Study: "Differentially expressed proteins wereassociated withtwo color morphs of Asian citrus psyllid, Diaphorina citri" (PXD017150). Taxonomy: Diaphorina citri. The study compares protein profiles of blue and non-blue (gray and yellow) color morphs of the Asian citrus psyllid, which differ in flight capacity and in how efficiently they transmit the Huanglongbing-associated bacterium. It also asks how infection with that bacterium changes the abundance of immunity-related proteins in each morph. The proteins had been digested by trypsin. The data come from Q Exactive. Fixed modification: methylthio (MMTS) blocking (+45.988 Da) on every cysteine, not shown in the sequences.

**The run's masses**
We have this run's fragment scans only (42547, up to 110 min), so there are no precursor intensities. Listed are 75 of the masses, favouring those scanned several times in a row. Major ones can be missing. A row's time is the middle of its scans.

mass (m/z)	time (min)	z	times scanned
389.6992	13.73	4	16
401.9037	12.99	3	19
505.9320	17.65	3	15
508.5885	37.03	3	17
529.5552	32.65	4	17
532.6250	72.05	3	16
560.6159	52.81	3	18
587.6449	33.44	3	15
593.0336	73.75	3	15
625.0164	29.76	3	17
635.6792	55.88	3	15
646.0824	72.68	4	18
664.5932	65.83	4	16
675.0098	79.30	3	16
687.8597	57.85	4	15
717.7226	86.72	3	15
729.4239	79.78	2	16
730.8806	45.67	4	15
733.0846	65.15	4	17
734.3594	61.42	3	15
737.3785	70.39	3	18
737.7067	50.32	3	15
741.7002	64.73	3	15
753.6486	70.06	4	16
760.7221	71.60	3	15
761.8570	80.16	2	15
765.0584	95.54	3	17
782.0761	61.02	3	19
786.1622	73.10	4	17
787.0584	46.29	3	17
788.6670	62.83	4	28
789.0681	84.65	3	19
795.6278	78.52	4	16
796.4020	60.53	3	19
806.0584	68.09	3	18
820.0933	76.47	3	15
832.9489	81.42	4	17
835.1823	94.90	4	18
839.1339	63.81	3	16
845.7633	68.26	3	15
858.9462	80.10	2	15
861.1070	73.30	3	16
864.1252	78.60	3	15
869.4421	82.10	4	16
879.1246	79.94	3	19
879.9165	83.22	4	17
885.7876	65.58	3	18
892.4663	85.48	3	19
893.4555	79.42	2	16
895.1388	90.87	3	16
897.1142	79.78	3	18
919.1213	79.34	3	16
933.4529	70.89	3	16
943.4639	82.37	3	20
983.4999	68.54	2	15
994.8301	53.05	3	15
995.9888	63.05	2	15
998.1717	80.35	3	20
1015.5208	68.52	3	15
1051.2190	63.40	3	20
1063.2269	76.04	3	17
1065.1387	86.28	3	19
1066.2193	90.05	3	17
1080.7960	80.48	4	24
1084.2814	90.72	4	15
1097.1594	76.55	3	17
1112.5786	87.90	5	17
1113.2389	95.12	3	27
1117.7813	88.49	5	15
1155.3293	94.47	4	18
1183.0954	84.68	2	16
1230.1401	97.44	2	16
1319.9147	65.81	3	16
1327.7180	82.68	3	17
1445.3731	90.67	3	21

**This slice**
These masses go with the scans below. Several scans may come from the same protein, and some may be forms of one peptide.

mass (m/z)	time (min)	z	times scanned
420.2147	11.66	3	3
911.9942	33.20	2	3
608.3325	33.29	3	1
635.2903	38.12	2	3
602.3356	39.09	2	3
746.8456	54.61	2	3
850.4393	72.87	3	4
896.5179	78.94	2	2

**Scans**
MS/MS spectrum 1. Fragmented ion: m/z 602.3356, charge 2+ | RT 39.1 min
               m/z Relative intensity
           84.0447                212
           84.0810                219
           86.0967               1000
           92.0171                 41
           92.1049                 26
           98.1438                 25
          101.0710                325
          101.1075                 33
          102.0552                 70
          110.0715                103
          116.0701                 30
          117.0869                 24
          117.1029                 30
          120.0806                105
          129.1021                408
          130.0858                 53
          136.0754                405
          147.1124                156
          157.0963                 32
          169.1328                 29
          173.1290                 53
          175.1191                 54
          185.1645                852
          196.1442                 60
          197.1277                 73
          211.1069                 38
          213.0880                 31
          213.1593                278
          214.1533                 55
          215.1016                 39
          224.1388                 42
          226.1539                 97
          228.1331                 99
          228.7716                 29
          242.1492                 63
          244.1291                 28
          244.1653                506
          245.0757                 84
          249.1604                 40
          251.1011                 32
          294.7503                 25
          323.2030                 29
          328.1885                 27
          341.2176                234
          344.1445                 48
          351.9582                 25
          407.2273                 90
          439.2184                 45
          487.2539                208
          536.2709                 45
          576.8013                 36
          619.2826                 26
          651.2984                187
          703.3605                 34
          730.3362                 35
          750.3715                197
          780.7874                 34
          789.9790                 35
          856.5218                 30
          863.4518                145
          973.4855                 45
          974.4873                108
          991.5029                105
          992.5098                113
Interpreted peaks: 147.11: y(1), 244.17: y(2), 407.23: y(3), 536.27: y(4), 651.30: y(5), 750.37: y(6), 863.45: y(7), 991.50: y(8), 213.16: b(2), 341.22: b(3), 129.10: y(1)-H2O, 130.09: y(1)-NH3, 226.15: y(2)-H2O, 974.49: y(8)-NH3, 487.25: y(8)-H2O++, 185.16: a(2), 214.15: internal-QL-CO, 215.10: internal-VD, 228.13: internal-VQ, 242.15: internal-QL, 245.08: internal-DE, 328.19: internal-LVD, 344.14: internal-VDE, 84.04: imm(E-H2O), 84.08: imm(K-NH3), 86.10: imm(L/I), 101.07: imm(Q), 101.11: imm(K), 102.06: imm(E), 136.08: imm(Y), 992.51: y(8) M+1
Candidate peptides: {"LVQLVDEYPK": "near certain"}

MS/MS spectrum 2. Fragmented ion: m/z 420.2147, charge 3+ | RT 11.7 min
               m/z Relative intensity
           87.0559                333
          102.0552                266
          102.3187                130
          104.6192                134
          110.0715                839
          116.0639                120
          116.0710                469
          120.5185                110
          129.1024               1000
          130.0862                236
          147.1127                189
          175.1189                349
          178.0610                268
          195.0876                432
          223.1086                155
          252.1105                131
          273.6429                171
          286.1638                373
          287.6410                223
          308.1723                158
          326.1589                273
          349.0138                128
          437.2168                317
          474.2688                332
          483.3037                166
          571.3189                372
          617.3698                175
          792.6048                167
Interpreted peaks: 175.12: y(1), 474.27: y(4), 571.32: y(5), 286.16: y(5)++, 195.09: b(2), 308.17: b(3), 437.22: b(4), 287.64: b(5)++, 252.11: internal-HN, 87.06: imm(N), 102.06: imm(E), 110.07: imm(H)
Candidate peptides: {"GHLEHNPGLER": "near certain"}

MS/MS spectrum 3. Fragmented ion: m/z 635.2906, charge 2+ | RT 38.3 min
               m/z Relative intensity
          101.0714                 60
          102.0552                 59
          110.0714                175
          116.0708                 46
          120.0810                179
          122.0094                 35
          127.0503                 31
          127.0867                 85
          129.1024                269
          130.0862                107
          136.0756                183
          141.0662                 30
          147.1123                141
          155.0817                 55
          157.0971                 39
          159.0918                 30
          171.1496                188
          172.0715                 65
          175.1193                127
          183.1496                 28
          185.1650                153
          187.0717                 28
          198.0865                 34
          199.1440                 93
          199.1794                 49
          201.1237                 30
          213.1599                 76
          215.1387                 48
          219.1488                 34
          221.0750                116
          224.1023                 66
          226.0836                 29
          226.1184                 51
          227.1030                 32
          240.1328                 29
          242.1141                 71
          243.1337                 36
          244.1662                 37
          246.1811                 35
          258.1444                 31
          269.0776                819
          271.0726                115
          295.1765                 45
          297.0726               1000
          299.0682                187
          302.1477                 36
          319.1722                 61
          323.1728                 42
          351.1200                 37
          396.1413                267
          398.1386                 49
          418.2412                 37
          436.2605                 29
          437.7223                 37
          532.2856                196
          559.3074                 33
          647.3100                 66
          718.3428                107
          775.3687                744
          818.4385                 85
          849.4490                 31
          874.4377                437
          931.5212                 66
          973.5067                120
Interpreted peaks: 175.12: y(1), 319.17: y(3), 418.24: y(4), 532.29: y(5), 647.31: y(6), 718.34: y(7), 775.37: y(8), 874.44: y(9), 437.72: y(9)++, 973.51: y(10), 297.07: b(2), 396.14: b(3), 302.15: y(3)-NH3, 122.01: a(1), 269.08: a(2), 129.10: internal-VG-CO, 157.10: internal-VG, 171.15: internal-VV-CO, 187.07: internal-AD, 199.14: internal-VV, 120.08: imm(F)
Candidate peptides: {"CFVVGADNVGSR": "near certain"}

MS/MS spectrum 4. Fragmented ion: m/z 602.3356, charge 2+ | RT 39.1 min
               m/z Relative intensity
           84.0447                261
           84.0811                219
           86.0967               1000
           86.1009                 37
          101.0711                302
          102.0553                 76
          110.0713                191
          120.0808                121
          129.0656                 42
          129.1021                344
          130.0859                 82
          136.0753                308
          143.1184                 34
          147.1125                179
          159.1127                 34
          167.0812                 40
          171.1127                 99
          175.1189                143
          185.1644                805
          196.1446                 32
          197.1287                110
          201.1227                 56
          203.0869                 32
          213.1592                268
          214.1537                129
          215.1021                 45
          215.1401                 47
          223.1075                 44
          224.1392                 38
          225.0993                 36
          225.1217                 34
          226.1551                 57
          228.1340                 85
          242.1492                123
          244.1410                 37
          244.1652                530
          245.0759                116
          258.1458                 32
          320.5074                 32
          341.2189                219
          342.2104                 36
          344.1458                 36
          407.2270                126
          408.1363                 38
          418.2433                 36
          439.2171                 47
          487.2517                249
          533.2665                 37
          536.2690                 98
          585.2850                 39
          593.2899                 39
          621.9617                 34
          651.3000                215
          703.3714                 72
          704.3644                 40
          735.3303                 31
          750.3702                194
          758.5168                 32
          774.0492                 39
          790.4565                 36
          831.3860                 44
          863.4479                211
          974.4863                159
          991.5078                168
Same precursor as scan 1 and at about the same time. The peaks in common include that scan's y(1), y(2), y(3), y(4), y(5), y(6), y(7) and y(8).
Interpreted peaks: 147.11: y(1), 244.17: y(2), 407.23: y(3), 536.27: y(4), 651.30: y(5), 750.37: y(6), 863.45: y(7), 991.51: y(8), 213.16: b(2), 341.22: b(3), 129.10: y(1)-H2O, 130.09: y(1)-NH3, 226.16: y(2)-H2O, 974.49: y(8)-NH3, 487.25: y(8)-H2O++, 185.16: a(2), 214.15: internal-QL-CO, 215.10: internal-VD, 228.13: internal-VQ, 242.15: internal-QL, 245.08: internal-DE, 344.15: internal-VDE, 408.14: internal-DEY, 84.04: imm(E-H2O), 84.08: imm(K-NH3), 86.10: imm(L/I), 101.07: imm(Q), 102.06: imm(E), 136.08: imm(Y)
Candidate peptides: {"LVQLVDEYPK": "near certain"}

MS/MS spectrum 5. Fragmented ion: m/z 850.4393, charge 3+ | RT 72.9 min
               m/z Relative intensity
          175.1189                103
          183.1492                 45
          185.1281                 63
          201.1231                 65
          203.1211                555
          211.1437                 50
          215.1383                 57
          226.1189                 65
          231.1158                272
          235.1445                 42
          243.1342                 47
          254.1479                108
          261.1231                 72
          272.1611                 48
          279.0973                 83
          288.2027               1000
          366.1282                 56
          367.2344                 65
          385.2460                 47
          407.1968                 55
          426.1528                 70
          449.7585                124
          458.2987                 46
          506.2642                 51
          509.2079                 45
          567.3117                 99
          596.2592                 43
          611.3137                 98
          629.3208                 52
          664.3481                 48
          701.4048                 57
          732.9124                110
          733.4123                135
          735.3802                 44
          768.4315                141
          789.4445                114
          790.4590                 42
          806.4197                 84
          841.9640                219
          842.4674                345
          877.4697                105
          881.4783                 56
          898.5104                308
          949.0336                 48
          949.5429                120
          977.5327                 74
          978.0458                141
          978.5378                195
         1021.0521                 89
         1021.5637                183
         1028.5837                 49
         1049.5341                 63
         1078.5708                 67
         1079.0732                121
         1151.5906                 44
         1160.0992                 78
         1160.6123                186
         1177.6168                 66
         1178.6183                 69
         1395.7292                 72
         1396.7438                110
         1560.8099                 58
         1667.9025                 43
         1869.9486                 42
Interpreted peaks: 175.12: y(1), 288.20: y(2), 629.32: y(5), 898.51: y(7), 449.76: y(7)++, 732.91: y(12)++, 768.43: y(13)++, 841.96: y(14)++, 949.03: y(16)++, 977.53: y(17)++, 1021.05: y(18)++, 1078.57: y(19)++, 1160.10: y(20)++, 231.12: b(2), 509.21: b(4), 611.31: y(5)-H2O, 881.48: y(7)-NH3, 1151.59: y(20)-NH3++, 203.12: a(2), 215.14: internal-TI, 226.12: internal-PQ, 254.15: internal-GTI-H2O, 272.16: internal-GTI, 279.10: internal-YD, 366.13: internal-YDS, 567.31: internal-PQILD, 733.41: y(12)++ M+1, 842.47: y(14)++ M+1, 1079.07: y(19)++ M+1
Candidate peptides: {"MVYDSGTIFAPQILDIRPEDLR": "near certain"}

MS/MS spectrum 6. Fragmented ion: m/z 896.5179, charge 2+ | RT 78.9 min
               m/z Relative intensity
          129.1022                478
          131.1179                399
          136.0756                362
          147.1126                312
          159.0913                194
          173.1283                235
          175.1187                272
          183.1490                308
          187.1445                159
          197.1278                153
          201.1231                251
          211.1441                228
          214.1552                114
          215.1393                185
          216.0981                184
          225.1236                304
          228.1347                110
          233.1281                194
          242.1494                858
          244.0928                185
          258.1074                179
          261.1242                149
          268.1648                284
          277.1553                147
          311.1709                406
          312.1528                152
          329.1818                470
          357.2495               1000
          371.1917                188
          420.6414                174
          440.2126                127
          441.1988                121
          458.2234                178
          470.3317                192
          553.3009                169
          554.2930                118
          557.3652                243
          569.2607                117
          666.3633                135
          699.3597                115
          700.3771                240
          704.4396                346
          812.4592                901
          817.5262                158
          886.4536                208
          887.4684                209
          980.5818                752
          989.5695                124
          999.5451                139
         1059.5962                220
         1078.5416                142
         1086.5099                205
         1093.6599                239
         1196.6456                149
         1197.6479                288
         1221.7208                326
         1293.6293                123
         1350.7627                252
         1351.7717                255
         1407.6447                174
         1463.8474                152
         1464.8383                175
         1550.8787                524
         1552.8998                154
Interpreted peaks: 147.11: y(1), 357.25: y(3), 470.33: y(4), 557.37: y(5), 704.44: y(6), 980.58: y(8), 1093.66: y(9), 1221.72: y(10), 1350.76: y(11), 1463.85: y(12), 1550.88: y(13), 242.15: b(2), 329.18: b(3), 699.36: b(6), 129.10: y(1)-H2O, 225.12: b(2)-NH3, 311.17: b(3)-H2O, 312.15: b(3)-NH3, 553.30: b(5)-H2O, 214.16: a(2), 173.13: internal-SL-CO, 183.15: internal-LP-CO, 201.12: internal-SL, 211.14: internal-LP, 216.10: internal-QS, 258.11: internal-EQ, 277.16: internal-IY, 371.19: internal-LEQ, 458.22: internal-QSLE, 136.08: imm(Y), 1351.77: y(11) M+1, 1464.84: y(12) M+1
Candidate peptides: {"IQSLEQIYLFSLPIK": "near certain"}

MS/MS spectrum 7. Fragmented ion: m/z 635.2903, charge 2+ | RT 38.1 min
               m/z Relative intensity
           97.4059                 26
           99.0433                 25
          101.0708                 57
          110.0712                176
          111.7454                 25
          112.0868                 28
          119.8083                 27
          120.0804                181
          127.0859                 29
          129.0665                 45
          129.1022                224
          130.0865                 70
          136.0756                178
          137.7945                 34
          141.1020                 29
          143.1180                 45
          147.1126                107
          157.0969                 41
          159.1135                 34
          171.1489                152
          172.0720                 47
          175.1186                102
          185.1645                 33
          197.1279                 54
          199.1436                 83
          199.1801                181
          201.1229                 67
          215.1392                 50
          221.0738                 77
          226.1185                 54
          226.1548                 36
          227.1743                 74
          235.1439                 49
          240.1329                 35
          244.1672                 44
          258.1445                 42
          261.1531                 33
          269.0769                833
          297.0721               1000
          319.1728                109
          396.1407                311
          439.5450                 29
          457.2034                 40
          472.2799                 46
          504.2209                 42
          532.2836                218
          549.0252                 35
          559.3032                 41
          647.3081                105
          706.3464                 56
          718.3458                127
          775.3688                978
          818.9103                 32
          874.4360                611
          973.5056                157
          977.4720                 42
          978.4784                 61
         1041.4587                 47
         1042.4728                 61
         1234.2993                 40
The same precursor as scan 3 and at about the same time. The peaks in common include that scan's y(1), y(3), y(5), y(6), y(7), y(8), y(9) and y(10).
Interpreted peaks: 175.12: y(1), 319.17: y(3), 532.28: y(5), 647.31: y(6), 718.35: y(7), 775.37: y(8), 874.44: y(9), 973.51: y(10), 297.07: b(2), 396.14: b(3), 269.08: a(2), 101.07: internal-GA-CO, 129.07: internal-GA, 129.10: internal-VG-CO, 157.10: internal-VG, 171.15: internal-VV-CO, 199.14: internal-VV, 112.09: imm(R-NH3), 120.08: imm(F)
Candidate peptides: {"CFVVGADNVGSR": "near certain"}

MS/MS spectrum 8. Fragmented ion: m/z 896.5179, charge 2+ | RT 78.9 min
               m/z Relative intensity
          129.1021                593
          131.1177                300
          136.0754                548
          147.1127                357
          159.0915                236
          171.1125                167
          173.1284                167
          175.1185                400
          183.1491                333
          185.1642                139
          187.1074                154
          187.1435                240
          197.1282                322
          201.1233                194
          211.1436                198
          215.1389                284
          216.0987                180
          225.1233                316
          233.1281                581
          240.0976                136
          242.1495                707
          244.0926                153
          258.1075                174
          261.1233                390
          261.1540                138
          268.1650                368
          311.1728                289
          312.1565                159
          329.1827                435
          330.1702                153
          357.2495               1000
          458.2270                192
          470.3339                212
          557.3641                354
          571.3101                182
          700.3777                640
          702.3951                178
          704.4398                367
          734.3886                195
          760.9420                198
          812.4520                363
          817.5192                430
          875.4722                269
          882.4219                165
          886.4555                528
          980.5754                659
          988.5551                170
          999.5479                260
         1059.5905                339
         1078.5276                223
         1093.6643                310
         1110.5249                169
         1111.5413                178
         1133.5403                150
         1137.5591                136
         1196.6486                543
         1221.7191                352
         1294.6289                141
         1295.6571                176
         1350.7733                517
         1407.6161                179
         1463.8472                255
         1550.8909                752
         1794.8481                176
Same precursor as scan 6 and at about the same time. Shared peaks include scan 6's y(5), y(6), y(8), y(9), y(10), y(11), y(12) and y(13).
Interpreted peaks: 147.11: y(1), 357.25: y(3), 470.33: y(4), 557.36: y(5), 704.44: y(6), 817.52: y(7), 980.58: y(8), 1093.66: y(9), 1221.72: y(10), 1350.77: y(11), 1463.85: y(12), 1550.89: y(13), 242.15: b(2), 329.18: b(3), 571.31: b(5), 812.45: b(7), 129.10: y(1)-H2O, 225.12: b(2)-NH3, 311.17: b(3)-H2O, 312.16: b(3)-NH3, 173.13: internal-SL-CO, 183.15: internal-LP-CO, 201.12: internal-SL, 211.14: internal-LP, 216.10: internal-QS, 240.10: internal-EQ-H2O, 258.11: internal-EQ, 458.23: internal-QSLE, 136.08: imm(Y)
Candidate peptides: {"IQSLEQIYLFSLPIK": "near certain"}

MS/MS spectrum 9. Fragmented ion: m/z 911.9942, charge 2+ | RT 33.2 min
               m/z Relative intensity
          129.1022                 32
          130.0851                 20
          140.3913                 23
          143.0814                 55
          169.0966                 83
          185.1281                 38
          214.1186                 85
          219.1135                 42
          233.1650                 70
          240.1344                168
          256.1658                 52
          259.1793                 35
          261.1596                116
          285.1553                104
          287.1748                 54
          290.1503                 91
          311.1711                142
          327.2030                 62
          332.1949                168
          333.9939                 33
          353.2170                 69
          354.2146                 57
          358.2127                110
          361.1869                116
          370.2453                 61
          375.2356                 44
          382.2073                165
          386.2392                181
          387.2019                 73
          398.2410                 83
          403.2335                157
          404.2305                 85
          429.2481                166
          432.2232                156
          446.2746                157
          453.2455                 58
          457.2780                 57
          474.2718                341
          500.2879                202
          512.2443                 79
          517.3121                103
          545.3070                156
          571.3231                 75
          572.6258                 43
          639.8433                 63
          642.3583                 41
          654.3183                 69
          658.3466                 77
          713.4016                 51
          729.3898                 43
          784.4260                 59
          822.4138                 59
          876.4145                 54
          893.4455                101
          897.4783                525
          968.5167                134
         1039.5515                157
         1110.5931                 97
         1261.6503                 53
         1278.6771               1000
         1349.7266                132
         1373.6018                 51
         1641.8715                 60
Interpreted peaks: 386.24: y(4), 457.28: y(5), 571.32: y(6), 658.35: y(7), 729.39: y(8), 897.48: y(10), 968.52: y(11), 1039.55: y(12), 1110.59: y(13), 1278.68: y(15), 639.84: y(15)++, 1349.73: y(16), 261.16: b(2), 332.19: b(3), 403.23: b(4), 474.27: b(5), 545.31: b(6), 642.36: b(7), 713.40: b(8), 784.43: b(9), 129.10: y(1)-H2O, 130.09: y(1)-NH3, 1261.65: y(15)-NH3, 233.17: a(2), 375.24: a(4), 446.27: a(5), 517.31: a(6), 143.08: internal-AA, 169.10: internal-AP, 185.13: internal-LA, 214.12: internal-AAA, 240.13: internal-AAP, 256.17: internal-LAA, 285.16: internal-AAAA, 311.17: internal-AAAP, 327.20: internal-LAAA, 382.21: internal-PAAAA, 512.24: internal-PAASNA
Candidate peptides: {"FLAAAAPAAAAPAASNAPAAK": "near certain"}

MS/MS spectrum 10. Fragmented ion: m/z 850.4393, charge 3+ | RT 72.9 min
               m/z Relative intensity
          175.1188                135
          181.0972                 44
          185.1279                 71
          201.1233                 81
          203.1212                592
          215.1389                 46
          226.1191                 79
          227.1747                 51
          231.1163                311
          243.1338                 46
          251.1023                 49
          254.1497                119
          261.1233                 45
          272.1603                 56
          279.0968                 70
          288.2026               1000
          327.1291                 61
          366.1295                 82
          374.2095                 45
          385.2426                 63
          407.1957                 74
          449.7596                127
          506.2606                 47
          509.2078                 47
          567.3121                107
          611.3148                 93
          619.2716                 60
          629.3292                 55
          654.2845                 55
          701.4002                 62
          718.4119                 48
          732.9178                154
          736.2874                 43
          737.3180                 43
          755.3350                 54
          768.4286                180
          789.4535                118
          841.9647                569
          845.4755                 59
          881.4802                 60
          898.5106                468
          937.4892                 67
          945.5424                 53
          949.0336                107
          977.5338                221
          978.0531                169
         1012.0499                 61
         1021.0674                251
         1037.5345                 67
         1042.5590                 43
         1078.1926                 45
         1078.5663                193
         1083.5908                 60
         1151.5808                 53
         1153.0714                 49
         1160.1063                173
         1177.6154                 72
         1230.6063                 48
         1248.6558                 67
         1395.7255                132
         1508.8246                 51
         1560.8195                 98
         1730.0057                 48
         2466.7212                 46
The same precursor as scan 5 and at about the same time. Shared peaks include scan 5's y(12)++, y(13)++, y(14)++, y(16)++, y(17)++, y(18)++, y(19)++ and y(20)++.
Interpreted peaks: 175.12: y(1), 288.20: y(2), 629.33: y(5), 898.51: y(7), 449.76: y(7)++, 732.92: y(12)++, 768.43: y(13)++, 841.96: y(14)++, 949.03: y(16)++, 977.53: y(17)++, 1021.07: y(18)++, 1078.57: y(19)++, 1160.11: y(20)++, 231.12: b(2), 509.21: b(4), 611.31: y(5)-H2O, 881.48: y(7)-NH3, 1012.05: y(18)-H2O++, 1151.58: y(20)-NH3++, 736.29: b(7)-H2O, 203.12: a(2), 215.14: internal-TI, 226.12: internal-PQ, 227.17: internal-IL, 251.10: internal-YD-CO, 254.15: internal-GTI-H2O, 272.16: internal-GTI, 279.10: internal-YD, 366.13: internal-YDS, 567.31: internal-PQILD
Candidate peptides: {"MVYDSGTIFAPQILDIRPEDLR": "near certain"}

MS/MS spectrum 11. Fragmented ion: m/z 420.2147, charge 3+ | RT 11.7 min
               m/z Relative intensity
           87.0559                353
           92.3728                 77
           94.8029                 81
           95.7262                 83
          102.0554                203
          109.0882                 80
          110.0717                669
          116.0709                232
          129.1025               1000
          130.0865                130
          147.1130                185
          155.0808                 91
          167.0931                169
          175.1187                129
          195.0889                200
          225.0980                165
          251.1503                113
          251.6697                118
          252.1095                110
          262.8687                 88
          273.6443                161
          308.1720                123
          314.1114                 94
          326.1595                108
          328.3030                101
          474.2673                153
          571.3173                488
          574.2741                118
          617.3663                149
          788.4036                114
Same precursor as scan 2 and at about the same time. The peaks in common include that scan's b(2), b(3), y(1), y(4) and y(5).
Interpreted peaks: 175.12: y(1), 474.27: y(4), 571.32: y(5), 195.09: b(2), 308.17: b(3), 574.27: b(5), 167.09: a(2), 87.06: imm(N), 102.06: imm(E), 110.07: imm(H)
Candidate peptides: {"GHLEHNPGLER": "near certain"}

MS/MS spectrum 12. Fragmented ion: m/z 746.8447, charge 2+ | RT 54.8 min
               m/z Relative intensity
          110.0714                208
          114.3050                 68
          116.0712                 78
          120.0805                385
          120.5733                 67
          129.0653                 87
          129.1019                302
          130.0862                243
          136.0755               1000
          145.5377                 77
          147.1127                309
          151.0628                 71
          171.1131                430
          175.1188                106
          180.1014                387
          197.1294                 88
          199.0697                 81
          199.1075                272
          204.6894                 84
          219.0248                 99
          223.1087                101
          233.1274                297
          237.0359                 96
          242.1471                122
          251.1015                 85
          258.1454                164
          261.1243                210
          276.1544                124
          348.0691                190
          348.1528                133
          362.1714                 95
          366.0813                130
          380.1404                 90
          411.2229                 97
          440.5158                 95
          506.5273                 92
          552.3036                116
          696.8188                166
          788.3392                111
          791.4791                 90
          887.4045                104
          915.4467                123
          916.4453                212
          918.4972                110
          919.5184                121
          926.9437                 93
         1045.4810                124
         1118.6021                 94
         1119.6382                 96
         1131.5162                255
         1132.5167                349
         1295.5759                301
Interpreted peaks: 147.11: y(1), 276.15: y(2), 552.30: y(4), 915.45: y(7), 1131.52: y(9), 199.11: b(2), 362.17: b(3), 129.10: y(1)-H2O, 130.09: y(1)-NH3, 258.15: y(2)-H2O, 171.11: a(2), 348.15: internal-PYS, 120.08: imm(F), 136.08: imm(Y), 1132.52: y(9) M+1
Candidate peptides: {"TPYSEFSEYLEK": "near certain"}

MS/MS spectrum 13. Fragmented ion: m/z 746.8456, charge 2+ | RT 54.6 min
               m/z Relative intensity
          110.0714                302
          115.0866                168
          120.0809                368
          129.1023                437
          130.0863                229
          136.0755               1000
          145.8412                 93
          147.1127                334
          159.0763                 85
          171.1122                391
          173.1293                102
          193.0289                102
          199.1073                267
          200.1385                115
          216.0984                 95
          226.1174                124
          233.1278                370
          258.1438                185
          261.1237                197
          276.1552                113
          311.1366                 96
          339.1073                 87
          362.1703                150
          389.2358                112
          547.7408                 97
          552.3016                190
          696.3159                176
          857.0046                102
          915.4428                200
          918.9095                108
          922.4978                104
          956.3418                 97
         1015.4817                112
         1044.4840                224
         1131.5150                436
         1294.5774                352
The same precursor as scan 12 and at about the same time. Recurring here: scan 12's b(2), b(3), y(1), y(2), y(4), y(7) and y(9).
Interpreted peaks: 147.11: y(1), 276.16: y(2), 389.24: y(3), 552.30: y(4), 915.44: y(7), 1044.48: y(8), 1131.52: y(9), 1294.58: y(10), 696.32: y(11)++, 199.11: b(2), 362.17: b(3), 129.10: y(1)-H2O, 130.09: y(1)-NH3, 258.14: y(2)-H2O, 171.11: a(2), 233.13: internal-PY-CO, 261.12: internal-PY, 120.08: imm(F), 136.08: imm(Y)
Candidate peptides: {"TPYSEFSEYLEK": "near certain"}

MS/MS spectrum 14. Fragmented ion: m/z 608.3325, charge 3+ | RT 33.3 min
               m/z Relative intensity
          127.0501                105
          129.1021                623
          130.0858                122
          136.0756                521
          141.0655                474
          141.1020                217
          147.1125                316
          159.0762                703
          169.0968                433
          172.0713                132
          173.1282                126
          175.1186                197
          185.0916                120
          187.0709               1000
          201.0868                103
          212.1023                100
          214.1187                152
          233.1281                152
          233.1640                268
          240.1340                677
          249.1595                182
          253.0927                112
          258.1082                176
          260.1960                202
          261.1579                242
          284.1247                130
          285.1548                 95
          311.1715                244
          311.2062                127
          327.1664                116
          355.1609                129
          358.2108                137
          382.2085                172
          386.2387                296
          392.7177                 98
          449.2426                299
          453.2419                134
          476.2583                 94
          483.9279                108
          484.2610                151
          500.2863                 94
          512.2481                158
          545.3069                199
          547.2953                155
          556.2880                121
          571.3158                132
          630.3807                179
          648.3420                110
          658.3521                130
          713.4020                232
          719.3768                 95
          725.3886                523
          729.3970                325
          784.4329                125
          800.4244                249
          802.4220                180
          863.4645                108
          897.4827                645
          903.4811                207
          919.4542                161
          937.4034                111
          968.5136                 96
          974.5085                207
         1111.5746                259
The same neutral mass as scan 9, at another charge and at about the same time. Shared peaks include scan 9's b(6), b(8), b(9), y(4), y(6), y(7), y(10) and y(11).
Interpreted peaks: 147.11: y(1), 386.24: y(4), 571.32: y(6), 658.35: y(7), 800.42: y(9), 897.48: y(10), 449.24: y(10)++, 968.51: y(11), 261.16: b(2), 545.31: b(6), 713.40: b(8), 784.43: b(9), 129.10: y(1)-H2O, 130.09: y(1)-NH3, 233.16: a(2), 214.12: internal-AAA, 240.13: internal-AAP, 285.15: internal-AAAA, 311.17: internal-AAAP, 327.17: internal-PAAS, 382.21: internal-PAAAA, 512.25: internal-PAASNA
Candidate peptides: {"FLAAAAPAAAAPAASNAPAAK": "near certain"}

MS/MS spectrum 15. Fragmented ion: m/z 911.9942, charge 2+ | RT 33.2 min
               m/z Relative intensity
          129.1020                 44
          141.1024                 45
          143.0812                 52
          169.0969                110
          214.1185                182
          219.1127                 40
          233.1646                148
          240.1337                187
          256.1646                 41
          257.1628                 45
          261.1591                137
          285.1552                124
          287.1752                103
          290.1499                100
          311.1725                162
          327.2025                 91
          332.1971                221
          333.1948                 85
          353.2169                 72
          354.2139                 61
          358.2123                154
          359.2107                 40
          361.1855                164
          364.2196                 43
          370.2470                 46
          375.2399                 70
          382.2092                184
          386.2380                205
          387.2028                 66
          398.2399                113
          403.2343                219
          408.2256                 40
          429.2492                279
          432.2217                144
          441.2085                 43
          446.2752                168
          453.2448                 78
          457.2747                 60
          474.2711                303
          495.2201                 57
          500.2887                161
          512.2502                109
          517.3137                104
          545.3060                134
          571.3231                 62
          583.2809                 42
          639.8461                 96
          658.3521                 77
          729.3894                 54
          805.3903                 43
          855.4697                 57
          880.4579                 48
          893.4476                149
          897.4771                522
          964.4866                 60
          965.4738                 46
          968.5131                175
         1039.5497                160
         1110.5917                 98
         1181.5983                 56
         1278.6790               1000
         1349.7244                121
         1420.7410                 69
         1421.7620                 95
The same precursor as scan 9 and at about the same time. The peaks in common include scan 9's y(8), y(10), y(11), y(12), y(13), y(15), y(15)++ and y(16).
Interpreted peaks: 386.24: y(4), 457.27: y(5), 571.32: y(6), 658.35: y(7), 729.39: y(8), 897.48: y(10), 968.51: y(11), 1039.55: y(12), 1110.59: y(13), 1278.68: y(15), 639.85: y(15)++, 1349.72: y(16), 1420.74: y(17), 261.16: b(2), 332.20: b(3), 403.23: b(4), 474.27: b(5), 545.31: b(6), 855.47: b(10), 129.10: y(1)-H2O, 880.46: y(10)-NH3, 233.16: a(2), 375.24: a(4), 446.28: a(5), 517.31: a(6), 141.10: internal-AP-CO, 143.08: internal-AA, 169.10: internal-AP, 214.12: internal-AAA, 240.13: internal-AAP, 256.16: internal-LAA, 285.16: internal-AAAA, 311.17: internal-AAAP, 327.20: internal-LAAA, 382.21: internal-PAAAA, 441.21: internal-PAASN
Candidate peptides: {"FLAAAAPAAAAPAASNAPAAK": "near certain"}

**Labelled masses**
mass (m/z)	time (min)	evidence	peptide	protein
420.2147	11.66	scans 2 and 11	GHLEHNPGLER	60S acidic ribosomal protein P0 (A0A1S3CUK5)
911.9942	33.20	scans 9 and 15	FLAAAAPAAAAPAASNAPAAK	60S acidic ribosomal protein P0 (A0A1S3CUK5)
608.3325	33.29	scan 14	FLAAAAPAAAAPAASNAPAAK	60S acidic ribosomal protein P0 (A0A1S3CUK5)
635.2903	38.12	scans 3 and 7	CFVVGADNVGSR	60S acidic ribosomal protein P0 (A0A1S3CUK5)
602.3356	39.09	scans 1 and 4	LVQLVDEYPK	60S acidic ribosomal protein P0 (A0A1S3CUK5)
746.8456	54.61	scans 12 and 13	TPYSEFSEYLEK	Small ribosomal subunit protein uS5 (Q0PXW7)
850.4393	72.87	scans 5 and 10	MVYDSGTIFAPQILDIRPEDLR	60S acidic ribosomal protein P0 (A0A1S3CUK5)
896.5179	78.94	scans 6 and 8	IQSLEQIYLFSLPIK	Small ribosomal subunit protein uS5 (Q0PXW7)

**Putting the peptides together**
- Scans 1, 2, 3, 4, 5, 7, 9, 10, 11, 14 and 15: 5 peptides of 60S acidic ribosomal protein P0 (LOC103505561, A0A1S3CUK5). These scans cover residues 17-38, 67-77, 189-210 and 273-293 of its 314 residues.
- Scans 6, 8, 12 and 13: 2 peptides of Small ribosomal subunit protein uS5 (LOC103510157, Q0PXW7). These scans cover residues 62-76 and 251-262 of its 273 residues.